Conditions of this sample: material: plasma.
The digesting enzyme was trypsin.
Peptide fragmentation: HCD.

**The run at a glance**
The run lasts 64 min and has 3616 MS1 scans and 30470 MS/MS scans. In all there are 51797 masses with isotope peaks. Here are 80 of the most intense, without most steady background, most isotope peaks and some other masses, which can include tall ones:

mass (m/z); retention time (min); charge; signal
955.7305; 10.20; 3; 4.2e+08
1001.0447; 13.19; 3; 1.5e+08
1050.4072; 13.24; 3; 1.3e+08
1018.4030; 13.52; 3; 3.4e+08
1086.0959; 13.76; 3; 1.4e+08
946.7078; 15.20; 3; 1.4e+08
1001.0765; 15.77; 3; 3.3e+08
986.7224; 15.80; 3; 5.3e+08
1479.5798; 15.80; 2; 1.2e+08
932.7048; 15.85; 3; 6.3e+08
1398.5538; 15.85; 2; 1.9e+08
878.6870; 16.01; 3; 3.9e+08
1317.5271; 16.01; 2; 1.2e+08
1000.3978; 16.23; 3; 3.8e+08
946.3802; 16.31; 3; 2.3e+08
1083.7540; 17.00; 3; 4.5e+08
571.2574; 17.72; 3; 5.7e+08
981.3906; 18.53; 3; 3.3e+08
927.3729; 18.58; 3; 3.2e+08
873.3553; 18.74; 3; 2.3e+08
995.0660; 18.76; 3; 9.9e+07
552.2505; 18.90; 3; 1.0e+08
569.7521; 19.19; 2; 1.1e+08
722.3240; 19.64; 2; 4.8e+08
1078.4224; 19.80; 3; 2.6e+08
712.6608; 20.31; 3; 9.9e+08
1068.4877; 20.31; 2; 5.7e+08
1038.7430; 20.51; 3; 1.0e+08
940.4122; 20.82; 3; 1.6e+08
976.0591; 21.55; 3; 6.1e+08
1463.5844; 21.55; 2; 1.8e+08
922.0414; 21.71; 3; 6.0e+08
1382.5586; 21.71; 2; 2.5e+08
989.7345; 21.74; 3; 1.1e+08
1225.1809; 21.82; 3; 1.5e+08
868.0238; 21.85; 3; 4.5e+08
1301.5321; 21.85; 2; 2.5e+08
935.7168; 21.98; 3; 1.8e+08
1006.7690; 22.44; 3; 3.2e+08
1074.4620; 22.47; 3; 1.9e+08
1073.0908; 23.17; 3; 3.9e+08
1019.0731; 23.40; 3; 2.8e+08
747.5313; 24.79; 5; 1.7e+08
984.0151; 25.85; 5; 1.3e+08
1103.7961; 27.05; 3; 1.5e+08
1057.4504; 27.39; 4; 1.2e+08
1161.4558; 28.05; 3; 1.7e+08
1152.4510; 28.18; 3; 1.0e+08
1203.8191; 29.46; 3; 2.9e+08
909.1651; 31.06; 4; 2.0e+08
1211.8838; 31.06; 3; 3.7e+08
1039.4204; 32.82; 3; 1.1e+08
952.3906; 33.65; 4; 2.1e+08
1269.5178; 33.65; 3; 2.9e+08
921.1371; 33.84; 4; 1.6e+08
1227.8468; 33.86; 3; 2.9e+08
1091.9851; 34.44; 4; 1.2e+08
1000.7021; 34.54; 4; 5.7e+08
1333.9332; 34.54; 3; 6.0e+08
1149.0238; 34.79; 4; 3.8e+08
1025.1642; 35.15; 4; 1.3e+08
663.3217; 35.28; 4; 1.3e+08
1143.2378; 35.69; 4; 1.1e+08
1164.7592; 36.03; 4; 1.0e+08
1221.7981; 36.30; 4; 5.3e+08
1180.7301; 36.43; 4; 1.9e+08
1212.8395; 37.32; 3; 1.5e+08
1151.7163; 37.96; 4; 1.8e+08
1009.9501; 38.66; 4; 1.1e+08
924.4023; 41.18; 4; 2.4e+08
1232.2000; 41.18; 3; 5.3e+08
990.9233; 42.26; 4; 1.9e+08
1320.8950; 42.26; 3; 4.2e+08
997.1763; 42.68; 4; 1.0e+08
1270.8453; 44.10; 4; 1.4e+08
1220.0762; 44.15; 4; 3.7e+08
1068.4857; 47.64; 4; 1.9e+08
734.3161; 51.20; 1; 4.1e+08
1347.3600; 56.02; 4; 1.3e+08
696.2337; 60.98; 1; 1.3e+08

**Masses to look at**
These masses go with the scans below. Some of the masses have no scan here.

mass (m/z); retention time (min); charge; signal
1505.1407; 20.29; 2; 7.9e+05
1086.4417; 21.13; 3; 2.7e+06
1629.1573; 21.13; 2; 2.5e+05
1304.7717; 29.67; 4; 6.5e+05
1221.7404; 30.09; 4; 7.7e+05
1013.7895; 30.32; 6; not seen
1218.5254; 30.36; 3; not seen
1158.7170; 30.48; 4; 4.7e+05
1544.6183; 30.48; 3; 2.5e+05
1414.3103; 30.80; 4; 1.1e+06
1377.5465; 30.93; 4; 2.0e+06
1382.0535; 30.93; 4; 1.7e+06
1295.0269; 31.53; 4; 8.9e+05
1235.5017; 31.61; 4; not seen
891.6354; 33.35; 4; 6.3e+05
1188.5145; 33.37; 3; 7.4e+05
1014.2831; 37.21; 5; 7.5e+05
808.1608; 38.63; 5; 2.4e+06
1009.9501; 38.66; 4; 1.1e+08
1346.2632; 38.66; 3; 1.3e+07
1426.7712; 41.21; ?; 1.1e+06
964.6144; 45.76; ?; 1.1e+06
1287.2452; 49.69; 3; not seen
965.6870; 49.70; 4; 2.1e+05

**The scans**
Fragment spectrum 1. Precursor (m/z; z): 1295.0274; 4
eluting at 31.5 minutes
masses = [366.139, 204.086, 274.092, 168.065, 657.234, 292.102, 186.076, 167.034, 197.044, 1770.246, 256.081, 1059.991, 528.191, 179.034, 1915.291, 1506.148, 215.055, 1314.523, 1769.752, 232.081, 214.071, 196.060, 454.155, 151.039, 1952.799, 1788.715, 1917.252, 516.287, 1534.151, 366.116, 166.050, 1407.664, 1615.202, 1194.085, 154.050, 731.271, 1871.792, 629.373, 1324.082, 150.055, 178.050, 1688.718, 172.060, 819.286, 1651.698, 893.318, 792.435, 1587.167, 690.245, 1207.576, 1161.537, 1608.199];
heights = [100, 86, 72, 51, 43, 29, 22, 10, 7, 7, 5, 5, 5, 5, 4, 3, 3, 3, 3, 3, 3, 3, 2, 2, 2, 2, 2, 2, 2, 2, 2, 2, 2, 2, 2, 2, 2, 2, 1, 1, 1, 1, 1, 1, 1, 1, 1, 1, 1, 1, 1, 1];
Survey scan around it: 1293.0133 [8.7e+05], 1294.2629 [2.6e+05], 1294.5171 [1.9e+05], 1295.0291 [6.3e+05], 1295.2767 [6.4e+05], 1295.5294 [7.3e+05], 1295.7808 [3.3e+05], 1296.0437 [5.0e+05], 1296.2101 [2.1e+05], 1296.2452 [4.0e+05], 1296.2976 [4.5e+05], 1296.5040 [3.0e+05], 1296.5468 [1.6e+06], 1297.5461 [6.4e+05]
Likeliest peptide: QDQC[+57.0215]IYNTTYLNVQR, glycosylated (about 3260 Da of glycan, composition uncertain), taking the precursor as the M+1 isotope peak (strong)
Identified fragments:
516.287: y4
629.373: y5
792.435: y6
168.065: oxonium HexNAc-2H2O
186.076: oxonium HexNAc-H2O
204.086: oxonium HexNAc
274.092: oxonium NeuAc-H2O
292.102: oxonium NeuAc
366.139: oxonium HexHexNAc
528.191: oxonium Hex2HexNAc
657.234: oxonium HexHexNAcNeuAc
1059.991: Y1^2
1161.537: Y2^2

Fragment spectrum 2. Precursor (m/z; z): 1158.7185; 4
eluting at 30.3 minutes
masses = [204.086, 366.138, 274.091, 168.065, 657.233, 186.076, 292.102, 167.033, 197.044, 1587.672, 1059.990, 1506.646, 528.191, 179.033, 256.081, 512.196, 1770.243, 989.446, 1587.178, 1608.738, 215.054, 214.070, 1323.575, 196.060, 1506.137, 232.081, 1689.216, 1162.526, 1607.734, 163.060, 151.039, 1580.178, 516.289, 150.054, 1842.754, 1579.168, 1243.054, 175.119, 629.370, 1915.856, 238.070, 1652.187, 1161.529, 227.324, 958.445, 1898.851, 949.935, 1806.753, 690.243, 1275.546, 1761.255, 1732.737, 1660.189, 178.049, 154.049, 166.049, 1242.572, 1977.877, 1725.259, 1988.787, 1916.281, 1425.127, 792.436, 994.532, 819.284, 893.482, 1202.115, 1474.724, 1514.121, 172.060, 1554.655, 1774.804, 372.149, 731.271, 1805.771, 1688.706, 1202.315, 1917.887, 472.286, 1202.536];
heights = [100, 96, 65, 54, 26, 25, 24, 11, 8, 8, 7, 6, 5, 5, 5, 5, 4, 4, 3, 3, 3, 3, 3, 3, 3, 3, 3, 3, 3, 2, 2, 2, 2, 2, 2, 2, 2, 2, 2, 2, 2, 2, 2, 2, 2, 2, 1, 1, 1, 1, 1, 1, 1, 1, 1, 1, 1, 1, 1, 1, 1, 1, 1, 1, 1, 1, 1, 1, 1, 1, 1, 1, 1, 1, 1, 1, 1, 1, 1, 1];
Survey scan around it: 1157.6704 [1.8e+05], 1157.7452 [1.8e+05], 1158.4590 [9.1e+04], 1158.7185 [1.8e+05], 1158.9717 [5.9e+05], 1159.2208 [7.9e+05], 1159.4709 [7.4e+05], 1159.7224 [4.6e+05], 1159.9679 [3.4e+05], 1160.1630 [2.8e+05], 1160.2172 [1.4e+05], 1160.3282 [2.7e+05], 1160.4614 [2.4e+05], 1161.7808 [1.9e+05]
Likeliest peptide: QDQC[+57.0215]IYN[+2715.9626]TTYLNVQR (strong)
Identified fragments:
175.119: y1
516.289: y4
629.370: y5
792.436: y6
893.482: y7
994.532: y8
372.149: b3
168.065: oxonium HexNAc-2H2O
186.076: oxonium HexNAc-H2O
204.086: oxonium HexNAc
274.091: oxonium NeuAc-H2O
292.102: oxonium NeuAc
366.138: oxonium HexHexNAc
512.196: oxonium HexHexNAcFuc
528.191: oxonium Hex2HexNAc
657.233: oxonium HexHexNAcNeuAc
958.445: Y0^2
1059.990: Y1^2
1161.529: Y2^2
1323.575: Y4^2

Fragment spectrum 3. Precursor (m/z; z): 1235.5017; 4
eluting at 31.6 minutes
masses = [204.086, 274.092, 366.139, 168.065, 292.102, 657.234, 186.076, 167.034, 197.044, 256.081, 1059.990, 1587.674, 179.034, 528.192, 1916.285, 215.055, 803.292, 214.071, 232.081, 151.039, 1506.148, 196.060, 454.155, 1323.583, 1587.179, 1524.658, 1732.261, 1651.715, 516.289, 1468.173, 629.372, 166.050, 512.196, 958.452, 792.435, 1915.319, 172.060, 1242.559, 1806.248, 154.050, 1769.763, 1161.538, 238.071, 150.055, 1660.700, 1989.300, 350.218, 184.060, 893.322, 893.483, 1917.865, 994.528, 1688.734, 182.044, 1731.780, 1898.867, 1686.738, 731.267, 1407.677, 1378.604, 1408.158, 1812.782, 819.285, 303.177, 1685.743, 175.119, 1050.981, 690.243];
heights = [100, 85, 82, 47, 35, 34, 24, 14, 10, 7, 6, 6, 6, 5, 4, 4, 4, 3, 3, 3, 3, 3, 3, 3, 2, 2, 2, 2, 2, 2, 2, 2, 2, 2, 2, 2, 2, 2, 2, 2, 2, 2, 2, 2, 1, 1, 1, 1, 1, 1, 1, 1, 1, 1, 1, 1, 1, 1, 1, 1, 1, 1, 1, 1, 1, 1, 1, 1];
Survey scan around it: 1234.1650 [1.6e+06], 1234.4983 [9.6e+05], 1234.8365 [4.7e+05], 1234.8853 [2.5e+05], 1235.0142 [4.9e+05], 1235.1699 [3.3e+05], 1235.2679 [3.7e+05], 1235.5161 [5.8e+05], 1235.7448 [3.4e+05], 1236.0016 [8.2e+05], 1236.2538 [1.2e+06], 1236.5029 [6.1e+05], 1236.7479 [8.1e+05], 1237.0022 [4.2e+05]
Likeliest peptide: QDQC[+57.0215]IYNTTYLNVQR plus an N-glycan near 3023 Da; its composition is open (strong)
Identified fragments:
175.119: y1
303.177: y2
516.289: y4
629.372: y5
792.435: y6
893.483: y7
994.528: y8
168.065: oxonium HexNAc-2H2O
186.076: oxonium HexNAc-H2O
204.086: oxonium HexNAc
274.092: oxonium NeuAc-H2O
292.102: oxonium NeuAc
366.139: oxonium HexHexNAc
528.192: oxonium Hex2HexNAc
657.234: oxonium HexHexNAcNeuAc
958.452: Y0^2
1059.990: Y1^2
1161.538: Y2^2
1242.559: Y3^2
1323.583: Y4^2

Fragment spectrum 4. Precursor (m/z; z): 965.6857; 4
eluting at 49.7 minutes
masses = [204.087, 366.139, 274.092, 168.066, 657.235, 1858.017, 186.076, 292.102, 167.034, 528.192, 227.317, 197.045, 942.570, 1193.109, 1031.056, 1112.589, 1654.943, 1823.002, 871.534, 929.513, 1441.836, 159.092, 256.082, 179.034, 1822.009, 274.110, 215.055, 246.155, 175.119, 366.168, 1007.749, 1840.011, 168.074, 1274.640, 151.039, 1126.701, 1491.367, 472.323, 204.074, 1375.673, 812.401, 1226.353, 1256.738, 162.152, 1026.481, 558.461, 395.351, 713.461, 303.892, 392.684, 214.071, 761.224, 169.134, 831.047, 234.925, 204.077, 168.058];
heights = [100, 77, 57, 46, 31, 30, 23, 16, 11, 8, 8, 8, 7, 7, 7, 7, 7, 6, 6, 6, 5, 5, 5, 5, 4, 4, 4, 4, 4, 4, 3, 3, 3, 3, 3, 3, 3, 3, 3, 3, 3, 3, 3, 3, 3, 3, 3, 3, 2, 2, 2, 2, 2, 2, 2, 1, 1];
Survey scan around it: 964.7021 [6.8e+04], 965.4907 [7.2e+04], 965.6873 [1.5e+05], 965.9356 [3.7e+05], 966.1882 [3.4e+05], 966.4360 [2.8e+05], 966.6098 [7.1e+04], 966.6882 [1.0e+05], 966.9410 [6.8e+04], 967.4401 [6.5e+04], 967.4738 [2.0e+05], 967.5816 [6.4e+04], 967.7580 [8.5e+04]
Likeliest peptide: N[+2204.7724]VSVEALASALQLLAR (strong)
Identified fragments:
175.119: y1
246.155: y2
472.323: y4
713.461: y6
871.534: y8
942.570: y9
1126.701: y11
1441.836: y14
168.066: oxonium HexNAc-2H2O
186.076: oxonium HexNAc-H2O
204.087: oxonium HexNAc
274.092: oxonium NeuAc-H2O
292.102: oxonium NeuAc
366.139: oxonium HexHexNAc
528.192: oxonium Hex2HexNAc
657.235: oxonium HexHexNAcNeuAc
929.513: Y1^2
1031.056: Y2^2
1193.109: Y4^2
1654.943: Y0
1858.017: Y1

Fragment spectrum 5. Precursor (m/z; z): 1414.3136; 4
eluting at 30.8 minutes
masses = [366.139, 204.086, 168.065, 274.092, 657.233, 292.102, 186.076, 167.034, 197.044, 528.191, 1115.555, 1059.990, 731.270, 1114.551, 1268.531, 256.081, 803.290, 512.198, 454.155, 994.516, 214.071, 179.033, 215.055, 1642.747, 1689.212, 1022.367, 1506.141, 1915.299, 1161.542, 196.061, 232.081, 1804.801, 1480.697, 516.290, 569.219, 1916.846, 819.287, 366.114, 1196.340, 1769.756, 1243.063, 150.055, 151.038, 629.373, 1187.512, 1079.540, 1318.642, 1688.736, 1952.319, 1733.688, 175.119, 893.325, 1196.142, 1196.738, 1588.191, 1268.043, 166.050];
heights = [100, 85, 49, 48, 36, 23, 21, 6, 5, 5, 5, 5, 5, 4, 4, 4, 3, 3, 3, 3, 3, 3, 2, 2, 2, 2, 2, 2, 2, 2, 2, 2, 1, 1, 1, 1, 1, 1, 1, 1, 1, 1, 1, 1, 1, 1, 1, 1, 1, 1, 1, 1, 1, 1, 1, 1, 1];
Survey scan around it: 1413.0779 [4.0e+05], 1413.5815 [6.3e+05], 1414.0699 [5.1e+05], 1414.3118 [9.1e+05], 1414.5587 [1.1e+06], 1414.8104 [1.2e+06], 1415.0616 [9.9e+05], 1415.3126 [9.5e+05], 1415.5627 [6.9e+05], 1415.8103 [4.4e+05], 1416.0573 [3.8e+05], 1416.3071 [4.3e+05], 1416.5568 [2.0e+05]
Likeliest peptide: QDQC[+57.0215]IYNTTYLNVQR carrying about 3738 Da of N-glycan of unsettled composition (strong)
Identified fragments:
175.119: y1
516.290: y4
629.373: y5
994.516: y8
168.065: oxonium HexNAc-2H2O
186.076: oxonium HexNAc-H2O
204.086: oxonium HexNAc
274.092: oxonium NeuAc-H2O
292.102: oxonium NeuAc
366.139: oxonium HexHexNAc
512.198: oxonium HexHexNAcFuc
528.191: oxonium Hex2HexNAc
657.233: oxonium HexHexNAcNeuAc
1059.990: Y1^2
1161.542: Y2^2

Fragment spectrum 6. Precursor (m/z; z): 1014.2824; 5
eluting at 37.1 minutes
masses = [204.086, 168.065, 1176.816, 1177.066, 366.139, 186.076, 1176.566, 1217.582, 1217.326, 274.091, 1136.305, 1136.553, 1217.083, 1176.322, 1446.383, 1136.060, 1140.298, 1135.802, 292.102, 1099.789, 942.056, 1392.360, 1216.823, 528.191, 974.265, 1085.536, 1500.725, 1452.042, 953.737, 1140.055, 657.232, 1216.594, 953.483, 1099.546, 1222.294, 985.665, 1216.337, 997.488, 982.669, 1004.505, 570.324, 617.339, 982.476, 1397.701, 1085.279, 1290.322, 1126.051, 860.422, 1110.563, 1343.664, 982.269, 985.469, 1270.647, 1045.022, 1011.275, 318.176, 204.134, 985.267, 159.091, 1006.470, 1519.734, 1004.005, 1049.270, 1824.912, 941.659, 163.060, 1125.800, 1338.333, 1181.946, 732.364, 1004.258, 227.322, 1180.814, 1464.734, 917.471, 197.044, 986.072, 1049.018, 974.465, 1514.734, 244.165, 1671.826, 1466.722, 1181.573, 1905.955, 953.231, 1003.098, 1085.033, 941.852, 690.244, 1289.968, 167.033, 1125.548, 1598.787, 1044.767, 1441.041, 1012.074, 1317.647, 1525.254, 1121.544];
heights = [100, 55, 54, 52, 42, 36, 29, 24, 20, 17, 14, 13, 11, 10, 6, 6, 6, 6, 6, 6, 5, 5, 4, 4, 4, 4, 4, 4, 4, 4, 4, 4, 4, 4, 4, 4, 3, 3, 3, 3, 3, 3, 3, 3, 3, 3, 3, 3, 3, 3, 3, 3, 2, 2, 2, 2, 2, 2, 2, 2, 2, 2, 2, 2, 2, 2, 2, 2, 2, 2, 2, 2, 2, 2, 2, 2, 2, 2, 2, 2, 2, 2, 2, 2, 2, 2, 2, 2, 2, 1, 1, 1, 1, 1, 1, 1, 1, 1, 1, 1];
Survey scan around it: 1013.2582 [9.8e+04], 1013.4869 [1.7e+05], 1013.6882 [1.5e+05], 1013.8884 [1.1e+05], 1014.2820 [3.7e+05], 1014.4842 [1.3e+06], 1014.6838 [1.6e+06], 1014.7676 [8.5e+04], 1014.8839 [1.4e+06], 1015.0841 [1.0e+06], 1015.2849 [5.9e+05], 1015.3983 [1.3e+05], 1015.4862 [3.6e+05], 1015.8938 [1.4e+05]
Likeliest peptide: TKPREEQFNSTYRVVSVLTVLHQDWLNGK carrying about 1623 Da of N-glycan of unsettled composition (strong)
Identified fragments:
204.134: y2
318.176: y3
617.339: y5
732.364: y6
860.422: y7
997.488: y8
1110.563: y9
570.324: y15^3
1217.582: b10
1905.955: b16-NH3
953.483: b16-NH3^2
168.065: oxonium HexNAc-2H2O
186.076: oxonium HexNAc-H2O
204.086: oxonium HexNAc
366.139: oxonium HexHexNAc
528.191: oxonium Hex2HexNAc
1004.005: Y3^4
1085.033: Y5^4
1338.333: Y3^3
1392.360: Y4^3
1446.383: Y5^3
159.091: immonium W
1004.258: Y3^4+i
1004.505: Y3^4+2i
1085.279: Y5^4+i
1085.536: Y5^4+2i

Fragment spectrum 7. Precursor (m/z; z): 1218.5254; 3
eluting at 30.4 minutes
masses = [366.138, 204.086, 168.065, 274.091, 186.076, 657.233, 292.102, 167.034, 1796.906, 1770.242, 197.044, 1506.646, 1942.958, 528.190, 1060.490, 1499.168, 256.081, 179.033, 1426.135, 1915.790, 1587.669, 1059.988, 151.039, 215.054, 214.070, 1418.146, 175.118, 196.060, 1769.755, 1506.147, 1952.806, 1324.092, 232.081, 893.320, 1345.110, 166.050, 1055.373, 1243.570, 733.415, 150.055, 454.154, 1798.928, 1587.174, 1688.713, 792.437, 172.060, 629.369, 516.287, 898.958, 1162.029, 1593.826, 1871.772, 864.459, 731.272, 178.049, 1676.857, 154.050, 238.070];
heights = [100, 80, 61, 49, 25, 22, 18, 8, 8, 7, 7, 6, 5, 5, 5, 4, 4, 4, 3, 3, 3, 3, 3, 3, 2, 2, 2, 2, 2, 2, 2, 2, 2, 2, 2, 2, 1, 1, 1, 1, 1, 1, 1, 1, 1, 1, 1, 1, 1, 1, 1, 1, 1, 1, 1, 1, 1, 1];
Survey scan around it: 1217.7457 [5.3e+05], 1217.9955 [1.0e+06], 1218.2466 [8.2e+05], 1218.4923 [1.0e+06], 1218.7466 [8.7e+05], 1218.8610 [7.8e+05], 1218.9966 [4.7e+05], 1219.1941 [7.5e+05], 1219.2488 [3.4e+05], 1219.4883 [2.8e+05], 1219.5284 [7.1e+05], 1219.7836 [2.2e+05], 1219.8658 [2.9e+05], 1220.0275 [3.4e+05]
Likeliest peptide: unknown

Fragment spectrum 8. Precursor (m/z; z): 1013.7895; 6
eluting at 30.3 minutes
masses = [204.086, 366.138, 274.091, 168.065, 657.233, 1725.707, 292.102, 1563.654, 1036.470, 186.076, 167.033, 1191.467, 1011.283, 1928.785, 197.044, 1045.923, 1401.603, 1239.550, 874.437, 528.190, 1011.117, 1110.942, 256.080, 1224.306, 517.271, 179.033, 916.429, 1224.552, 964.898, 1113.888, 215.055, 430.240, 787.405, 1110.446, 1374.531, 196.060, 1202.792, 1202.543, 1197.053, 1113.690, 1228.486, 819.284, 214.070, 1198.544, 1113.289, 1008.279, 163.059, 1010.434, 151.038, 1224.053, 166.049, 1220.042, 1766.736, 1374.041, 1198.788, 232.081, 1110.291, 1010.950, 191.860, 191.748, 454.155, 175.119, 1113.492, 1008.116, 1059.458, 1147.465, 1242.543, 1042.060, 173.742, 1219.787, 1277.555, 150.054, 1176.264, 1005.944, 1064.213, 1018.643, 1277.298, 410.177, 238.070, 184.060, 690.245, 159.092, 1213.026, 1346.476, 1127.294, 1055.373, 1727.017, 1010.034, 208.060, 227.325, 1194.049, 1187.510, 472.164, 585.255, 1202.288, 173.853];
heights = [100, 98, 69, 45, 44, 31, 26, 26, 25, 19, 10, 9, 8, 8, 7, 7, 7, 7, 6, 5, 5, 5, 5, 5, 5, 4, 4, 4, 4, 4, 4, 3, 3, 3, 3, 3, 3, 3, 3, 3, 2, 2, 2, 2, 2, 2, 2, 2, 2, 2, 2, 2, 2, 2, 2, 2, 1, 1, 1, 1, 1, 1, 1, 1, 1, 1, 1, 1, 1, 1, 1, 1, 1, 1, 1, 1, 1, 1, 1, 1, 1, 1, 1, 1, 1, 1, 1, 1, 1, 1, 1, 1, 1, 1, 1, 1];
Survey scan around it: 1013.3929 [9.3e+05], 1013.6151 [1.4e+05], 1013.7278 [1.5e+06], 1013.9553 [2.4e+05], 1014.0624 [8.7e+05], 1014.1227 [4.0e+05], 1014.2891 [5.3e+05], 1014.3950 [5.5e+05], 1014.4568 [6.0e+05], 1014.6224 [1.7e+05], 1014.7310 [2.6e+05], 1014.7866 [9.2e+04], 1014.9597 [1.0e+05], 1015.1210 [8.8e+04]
Likeliest peptide: no confident match

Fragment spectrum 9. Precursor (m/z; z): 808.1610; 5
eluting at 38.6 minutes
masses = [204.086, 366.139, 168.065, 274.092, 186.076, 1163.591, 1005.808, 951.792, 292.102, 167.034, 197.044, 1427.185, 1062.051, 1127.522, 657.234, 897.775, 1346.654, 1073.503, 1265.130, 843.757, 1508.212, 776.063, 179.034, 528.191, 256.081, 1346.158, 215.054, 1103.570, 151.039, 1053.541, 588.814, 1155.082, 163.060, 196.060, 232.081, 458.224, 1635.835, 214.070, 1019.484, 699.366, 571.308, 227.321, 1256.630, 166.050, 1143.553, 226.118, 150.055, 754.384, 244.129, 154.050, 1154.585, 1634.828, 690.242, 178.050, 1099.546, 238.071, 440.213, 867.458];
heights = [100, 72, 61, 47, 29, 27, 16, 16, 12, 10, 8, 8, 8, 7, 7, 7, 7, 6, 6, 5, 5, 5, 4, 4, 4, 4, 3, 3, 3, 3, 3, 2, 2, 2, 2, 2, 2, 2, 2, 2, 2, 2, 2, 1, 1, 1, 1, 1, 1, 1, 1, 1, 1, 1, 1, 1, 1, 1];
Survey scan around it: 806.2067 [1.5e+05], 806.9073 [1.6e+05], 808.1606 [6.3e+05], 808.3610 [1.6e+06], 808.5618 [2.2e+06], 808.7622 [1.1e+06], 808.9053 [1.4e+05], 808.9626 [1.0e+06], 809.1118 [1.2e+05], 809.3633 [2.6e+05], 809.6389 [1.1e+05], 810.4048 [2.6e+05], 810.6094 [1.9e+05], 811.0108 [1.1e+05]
Likeliest peptide: VDKDLQSLEDILHQVEN[+1913.6770]K (strong)
Identified fragments:
754.384: y6
867.458: y7
458.224: b4
571.308: b5
699.366: b6
1143.553: b10
1256.630: b11
1634.828: b14
244.129: y2-NH3
440.213: b4-H2O
168.065: oxonium HexNAc-2H2O
186.076: oxonium HexNAc-H2O
204.086: oxonium HexNAc
274.092: oxonium NeuAc-H2O
292.102: oxonium NeuAc
366.139: oxonium HexHexNAc
528.191: oxonium Hex2HexNAc
657.234: oxonium HexHexNAcNeuAc
776.063: Y1^3
843.757: Y2^3
897.775: Y3^3
951.792: Y4^3
1005.808: Y5^3
1062.051: Y0^2
1163.591: Y1^2
1265.130: Y2^2
1346.158: Y3^2
1427.185: Y4^2
1508.212: Y5^2
1346.654: Y3^2+i
1635.835: b14+i

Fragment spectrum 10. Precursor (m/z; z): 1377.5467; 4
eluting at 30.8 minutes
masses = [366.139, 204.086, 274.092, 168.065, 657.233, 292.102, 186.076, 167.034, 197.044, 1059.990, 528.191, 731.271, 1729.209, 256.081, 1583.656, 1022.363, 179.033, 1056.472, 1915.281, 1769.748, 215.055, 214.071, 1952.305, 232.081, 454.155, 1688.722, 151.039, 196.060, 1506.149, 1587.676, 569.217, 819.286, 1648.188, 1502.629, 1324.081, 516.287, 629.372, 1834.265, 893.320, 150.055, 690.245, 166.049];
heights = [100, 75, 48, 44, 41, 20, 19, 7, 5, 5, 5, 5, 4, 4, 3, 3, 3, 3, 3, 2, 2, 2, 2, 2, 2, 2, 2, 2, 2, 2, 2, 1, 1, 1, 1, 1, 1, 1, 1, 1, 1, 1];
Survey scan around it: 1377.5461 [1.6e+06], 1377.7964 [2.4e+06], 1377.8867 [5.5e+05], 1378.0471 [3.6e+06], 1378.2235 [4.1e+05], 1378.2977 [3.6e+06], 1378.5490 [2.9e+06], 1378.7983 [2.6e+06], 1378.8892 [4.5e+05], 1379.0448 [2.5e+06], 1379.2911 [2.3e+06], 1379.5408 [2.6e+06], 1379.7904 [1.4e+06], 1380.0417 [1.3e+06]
Likeliest peptide: unidentified

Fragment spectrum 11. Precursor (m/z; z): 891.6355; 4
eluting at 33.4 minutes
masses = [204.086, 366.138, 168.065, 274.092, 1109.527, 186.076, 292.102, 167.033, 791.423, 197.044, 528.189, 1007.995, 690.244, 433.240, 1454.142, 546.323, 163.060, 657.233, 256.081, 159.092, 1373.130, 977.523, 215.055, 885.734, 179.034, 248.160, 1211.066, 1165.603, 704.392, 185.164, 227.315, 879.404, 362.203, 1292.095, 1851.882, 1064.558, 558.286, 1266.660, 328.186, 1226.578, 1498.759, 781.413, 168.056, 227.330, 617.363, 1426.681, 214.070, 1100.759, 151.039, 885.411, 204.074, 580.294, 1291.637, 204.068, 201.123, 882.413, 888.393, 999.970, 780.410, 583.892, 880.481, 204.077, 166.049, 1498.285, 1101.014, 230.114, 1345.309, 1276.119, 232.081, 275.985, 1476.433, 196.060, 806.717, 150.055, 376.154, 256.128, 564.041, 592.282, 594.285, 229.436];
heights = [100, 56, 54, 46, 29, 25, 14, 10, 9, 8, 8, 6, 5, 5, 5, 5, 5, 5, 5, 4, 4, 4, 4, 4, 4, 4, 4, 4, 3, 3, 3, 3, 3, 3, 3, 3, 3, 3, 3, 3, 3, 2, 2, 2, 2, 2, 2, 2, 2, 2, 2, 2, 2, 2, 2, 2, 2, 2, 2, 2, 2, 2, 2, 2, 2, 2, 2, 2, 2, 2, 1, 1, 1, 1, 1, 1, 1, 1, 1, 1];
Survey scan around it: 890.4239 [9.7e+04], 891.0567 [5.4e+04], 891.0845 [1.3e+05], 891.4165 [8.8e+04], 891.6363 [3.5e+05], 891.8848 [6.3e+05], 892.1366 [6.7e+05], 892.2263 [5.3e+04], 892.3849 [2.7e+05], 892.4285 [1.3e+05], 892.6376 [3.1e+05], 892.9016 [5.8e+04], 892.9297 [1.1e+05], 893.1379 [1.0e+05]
Likeliest peptide: VIDFN[+1548.5448]C[+57.0215]TTSSVSSALANTK (strong)
Identified fragments:
248.160: y2
362.203: y3
433.240: y4
546.323: y5
617.363: y6
704.392: y7
791.423: y8
977.523: y10
1064.558: y11
1165.603: y12
1266.660: y13
1426.681: y14
328.186: b3
185.164: a2
168.065: oxonium HexNAc-2H2O
186.076: oxonium HexNAc-H2O
204.086: oxonium HexNAc
274.092: oxonium NeuAc-H2O
292.102: oxonium NeuAc
366.138: oxonium HexHexNAc
528.189: oxonium Hex2HexNAc
657.233: oxonium HexHexNAcNeuAc
1007.995: Y0^2
1109.527: Y1^2
1211.066: Y2^2
1292.095: Y3^2
1373.130: Y4^2
1454.142: Y5^2

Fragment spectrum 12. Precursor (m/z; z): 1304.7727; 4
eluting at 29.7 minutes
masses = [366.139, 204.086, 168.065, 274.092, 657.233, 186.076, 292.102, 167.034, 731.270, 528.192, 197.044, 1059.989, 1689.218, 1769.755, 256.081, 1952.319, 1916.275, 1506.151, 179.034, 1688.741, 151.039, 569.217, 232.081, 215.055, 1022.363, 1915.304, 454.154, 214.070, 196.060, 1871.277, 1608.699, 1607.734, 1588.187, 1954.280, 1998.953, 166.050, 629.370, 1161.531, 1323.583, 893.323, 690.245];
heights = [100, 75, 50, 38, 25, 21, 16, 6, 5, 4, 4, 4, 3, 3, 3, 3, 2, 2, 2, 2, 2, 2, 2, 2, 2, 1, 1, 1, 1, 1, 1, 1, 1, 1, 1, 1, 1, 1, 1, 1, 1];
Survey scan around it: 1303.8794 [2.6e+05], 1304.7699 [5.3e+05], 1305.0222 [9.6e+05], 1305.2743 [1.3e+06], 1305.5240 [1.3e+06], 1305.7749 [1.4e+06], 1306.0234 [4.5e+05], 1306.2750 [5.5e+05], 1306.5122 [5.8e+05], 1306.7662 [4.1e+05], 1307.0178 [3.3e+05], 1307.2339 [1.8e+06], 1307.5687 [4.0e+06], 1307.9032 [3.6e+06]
Likeliest peptide: no reliable match

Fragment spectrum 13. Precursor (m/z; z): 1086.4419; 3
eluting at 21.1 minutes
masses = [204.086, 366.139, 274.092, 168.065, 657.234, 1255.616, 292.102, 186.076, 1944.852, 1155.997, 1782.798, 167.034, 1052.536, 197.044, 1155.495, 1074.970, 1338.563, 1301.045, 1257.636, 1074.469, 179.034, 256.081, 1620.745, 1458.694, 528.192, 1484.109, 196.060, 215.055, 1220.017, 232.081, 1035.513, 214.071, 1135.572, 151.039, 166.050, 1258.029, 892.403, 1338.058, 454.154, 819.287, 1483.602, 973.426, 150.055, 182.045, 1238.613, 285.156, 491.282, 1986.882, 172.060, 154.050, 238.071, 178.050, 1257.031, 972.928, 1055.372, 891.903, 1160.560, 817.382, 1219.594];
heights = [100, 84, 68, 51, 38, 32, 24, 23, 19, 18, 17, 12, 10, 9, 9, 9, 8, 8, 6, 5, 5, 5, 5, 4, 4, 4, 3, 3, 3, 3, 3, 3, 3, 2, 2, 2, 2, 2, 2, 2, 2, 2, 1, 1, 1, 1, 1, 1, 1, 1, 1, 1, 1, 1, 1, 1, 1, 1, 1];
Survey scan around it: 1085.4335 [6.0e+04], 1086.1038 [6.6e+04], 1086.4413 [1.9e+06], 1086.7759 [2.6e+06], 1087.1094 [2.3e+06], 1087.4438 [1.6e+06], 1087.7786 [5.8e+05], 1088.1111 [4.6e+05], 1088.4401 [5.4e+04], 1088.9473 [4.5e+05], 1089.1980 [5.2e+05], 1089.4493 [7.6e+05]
Likeliest peptide: GINYN[+2204.7724]SSVAK (strong)
Identified fragments:
491.282: y5
285.156: b3
817.382: b8-H2O
168.065: oxonium HexNAc-2H2O
186.076: oxonium HexNAc-H2O
204.086: oxonium HexNAc
274.092: oxonium NeuAc-H2O
292.102: oxonium NeuAc
366.139: oxonium HexHexNAc
528.192: oxonium Hex2HexNAc
657.234: oxonium HexHexNAcNeuAc
891.903: Y4^2
972.928: Y5^2
1052.536: Y0
1255.616: Y1
1458.694: Y2
1620.745: Y3
1782.798: Y4
1944.852: Y5
892.403: Y4^2+i
973.426: Y5^2+i

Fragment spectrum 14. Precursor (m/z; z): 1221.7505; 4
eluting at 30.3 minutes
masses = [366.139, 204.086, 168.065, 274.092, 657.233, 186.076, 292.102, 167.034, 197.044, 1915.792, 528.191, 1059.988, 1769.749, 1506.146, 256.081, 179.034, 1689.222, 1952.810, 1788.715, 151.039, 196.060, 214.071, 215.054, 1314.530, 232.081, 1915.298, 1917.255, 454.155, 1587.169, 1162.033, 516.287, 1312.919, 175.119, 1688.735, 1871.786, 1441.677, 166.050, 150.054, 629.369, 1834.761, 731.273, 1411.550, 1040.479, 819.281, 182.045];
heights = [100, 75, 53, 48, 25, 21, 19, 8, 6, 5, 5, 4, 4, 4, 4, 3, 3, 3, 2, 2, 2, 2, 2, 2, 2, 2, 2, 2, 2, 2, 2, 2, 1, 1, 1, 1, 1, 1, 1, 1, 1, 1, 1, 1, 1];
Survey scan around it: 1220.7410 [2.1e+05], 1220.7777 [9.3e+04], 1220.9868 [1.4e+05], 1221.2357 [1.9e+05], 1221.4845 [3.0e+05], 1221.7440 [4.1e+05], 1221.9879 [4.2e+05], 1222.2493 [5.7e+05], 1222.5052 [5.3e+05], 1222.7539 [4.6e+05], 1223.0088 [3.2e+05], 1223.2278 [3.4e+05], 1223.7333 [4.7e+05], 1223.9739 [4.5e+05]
Likeliest peptide: no confident match

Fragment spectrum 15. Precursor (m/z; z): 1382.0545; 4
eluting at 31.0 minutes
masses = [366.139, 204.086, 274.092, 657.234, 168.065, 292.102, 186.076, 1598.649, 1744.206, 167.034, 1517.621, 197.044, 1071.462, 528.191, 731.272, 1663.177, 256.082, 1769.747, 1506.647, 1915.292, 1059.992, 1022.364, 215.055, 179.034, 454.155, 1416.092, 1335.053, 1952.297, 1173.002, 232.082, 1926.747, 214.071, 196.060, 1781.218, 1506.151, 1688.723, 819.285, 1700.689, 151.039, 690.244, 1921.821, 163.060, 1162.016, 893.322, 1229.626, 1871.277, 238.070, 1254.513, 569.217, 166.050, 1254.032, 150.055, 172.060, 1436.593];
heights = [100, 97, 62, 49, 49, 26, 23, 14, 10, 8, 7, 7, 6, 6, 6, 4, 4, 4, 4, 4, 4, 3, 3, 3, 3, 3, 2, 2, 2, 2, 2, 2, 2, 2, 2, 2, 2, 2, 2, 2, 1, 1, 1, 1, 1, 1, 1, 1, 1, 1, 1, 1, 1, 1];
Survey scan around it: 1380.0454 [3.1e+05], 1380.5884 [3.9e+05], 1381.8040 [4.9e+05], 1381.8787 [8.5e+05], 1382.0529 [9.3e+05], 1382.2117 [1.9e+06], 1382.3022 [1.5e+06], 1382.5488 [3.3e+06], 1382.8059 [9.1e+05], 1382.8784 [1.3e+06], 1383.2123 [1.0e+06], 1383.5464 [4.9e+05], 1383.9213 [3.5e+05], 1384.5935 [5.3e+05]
Likeliest peptide: unidentified

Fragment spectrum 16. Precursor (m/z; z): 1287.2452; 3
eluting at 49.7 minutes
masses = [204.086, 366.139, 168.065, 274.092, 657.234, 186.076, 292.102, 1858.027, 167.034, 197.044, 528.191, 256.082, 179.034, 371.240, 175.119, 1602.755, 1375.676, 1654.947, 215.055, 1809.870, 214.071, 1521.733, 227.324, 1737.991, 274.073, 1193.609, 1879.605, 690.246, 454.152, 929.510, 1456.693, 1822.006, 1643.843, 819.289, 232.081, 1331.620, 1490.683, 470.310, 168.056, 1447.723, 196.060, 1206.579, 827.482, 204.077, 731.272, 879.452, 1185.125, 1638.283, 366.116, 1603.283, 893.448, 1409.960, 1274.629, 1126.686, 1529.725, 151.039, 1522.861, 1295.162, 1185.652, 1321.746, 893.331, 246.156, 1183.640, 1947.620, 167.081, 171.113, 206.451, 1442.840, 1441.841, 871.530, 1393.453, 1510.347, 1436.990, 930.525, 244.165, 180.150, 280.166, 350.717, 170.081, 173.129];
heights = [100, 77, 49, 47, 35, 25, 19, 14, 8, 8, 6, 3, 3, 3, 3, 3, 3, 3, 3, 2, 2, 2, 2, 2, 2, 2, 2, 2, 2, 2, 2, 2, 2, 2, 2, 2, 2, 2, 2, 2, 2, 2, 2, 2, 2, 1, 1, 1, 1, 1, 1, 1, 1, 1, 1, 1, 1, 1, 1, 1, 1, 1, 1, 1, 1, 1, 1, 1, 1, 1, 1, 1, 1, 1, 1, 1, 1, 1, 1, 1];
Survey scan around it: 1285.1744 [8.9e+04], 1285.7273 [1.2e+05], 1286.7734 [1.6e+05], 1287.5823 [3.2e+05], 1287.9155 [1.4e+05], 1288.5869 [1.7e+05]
Likeliest peptide: N[+2204.7724]VSVEALASALQLLAR (strong)
Identified fragments:
175.119: y1
246.156: y2
871.530: y8
1126.686: y11
1441.841: y14
1183.640: b12
168.065: oxonium HexNAc-2H2O
186.076: oxonium HexNAc-H2O
204.086: oxonium HexNAc
274.092: oxonium NeuAc-H2O
292.102: oxonium NeuAc
366.139: oxonium HexHexNAc
528.191: oxonium Hex2HexNAc
657.234: oxonium HexHexNAcNeuAc
929.510: Y1^2
1654.947: Y0
1858.027: Y1
1442.840: y14+i

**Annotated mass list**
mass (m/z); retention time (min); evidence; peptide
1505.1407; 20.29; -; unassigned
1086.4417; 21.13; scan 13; GINYN[+2204.7724]SSVAK
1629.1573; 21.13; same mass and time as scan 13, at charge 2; GINYN[+2204.7724]SSVAK
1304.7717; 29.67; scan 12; unassigned
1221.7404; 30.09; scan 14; unassigned
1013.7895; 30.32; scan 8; unassigned
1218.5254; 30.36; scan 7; unassigned
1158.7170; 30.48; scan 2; QDQC[+57.0215]IYN[+2715.9626]TTYLNVQR
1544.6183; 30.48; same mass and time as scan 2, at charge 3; QDQC[+57.0215]IYN[+2715.9626]TTYLNVQR
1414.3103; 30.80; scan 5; QDQC[+57.0215]IYNTTYLNVQR carrying about 3738 Da of N-glycan of unsettled composition
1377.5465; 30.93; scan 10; unassigned
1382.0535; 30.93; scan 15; unassigned
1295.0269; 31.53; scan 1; QDQC[+57.0215]IYNTTYLNVQR, glycosylated (about 3260 Da of glycan, composition uncertain), taking the precursor as the M+1 isotope peak
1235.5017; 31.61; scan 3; QDQC[+57.0215]IYNTTYLNVQR carrying about 3023 Da of N-glycan of unsettled composition
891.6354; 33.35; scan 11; VIDFN[+1548.5448]C[+57.0215]TTSSVSSALANTK
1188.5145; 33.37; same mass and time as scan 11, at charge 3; VIDFN[+1548.5448]C[+57.0215]TTSSVSSALANTK
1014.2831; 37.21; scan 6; TKPREEQFNSTYRVVSVLTVLHQDWLNGK plus an N-glycan near 1623 Da; its composition is open
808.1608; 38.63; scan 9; VDKDLQSLEDILHQVEN[+1913.6770]K
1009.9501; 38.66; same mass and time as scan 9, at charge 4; VDKDLQSLEDILHQVEN[+1913.6770]K
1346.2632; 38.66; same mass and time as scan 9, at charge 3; VDKDLQSLEDILHQVEN[+1913.6770]K
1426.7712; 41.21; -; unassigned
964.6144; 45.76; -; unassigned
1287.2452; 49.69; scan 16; N[+2204.7724]VSVEALASALQLLAR
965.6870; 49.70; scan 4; N[+2204.7724]VSVEALASALQLLAR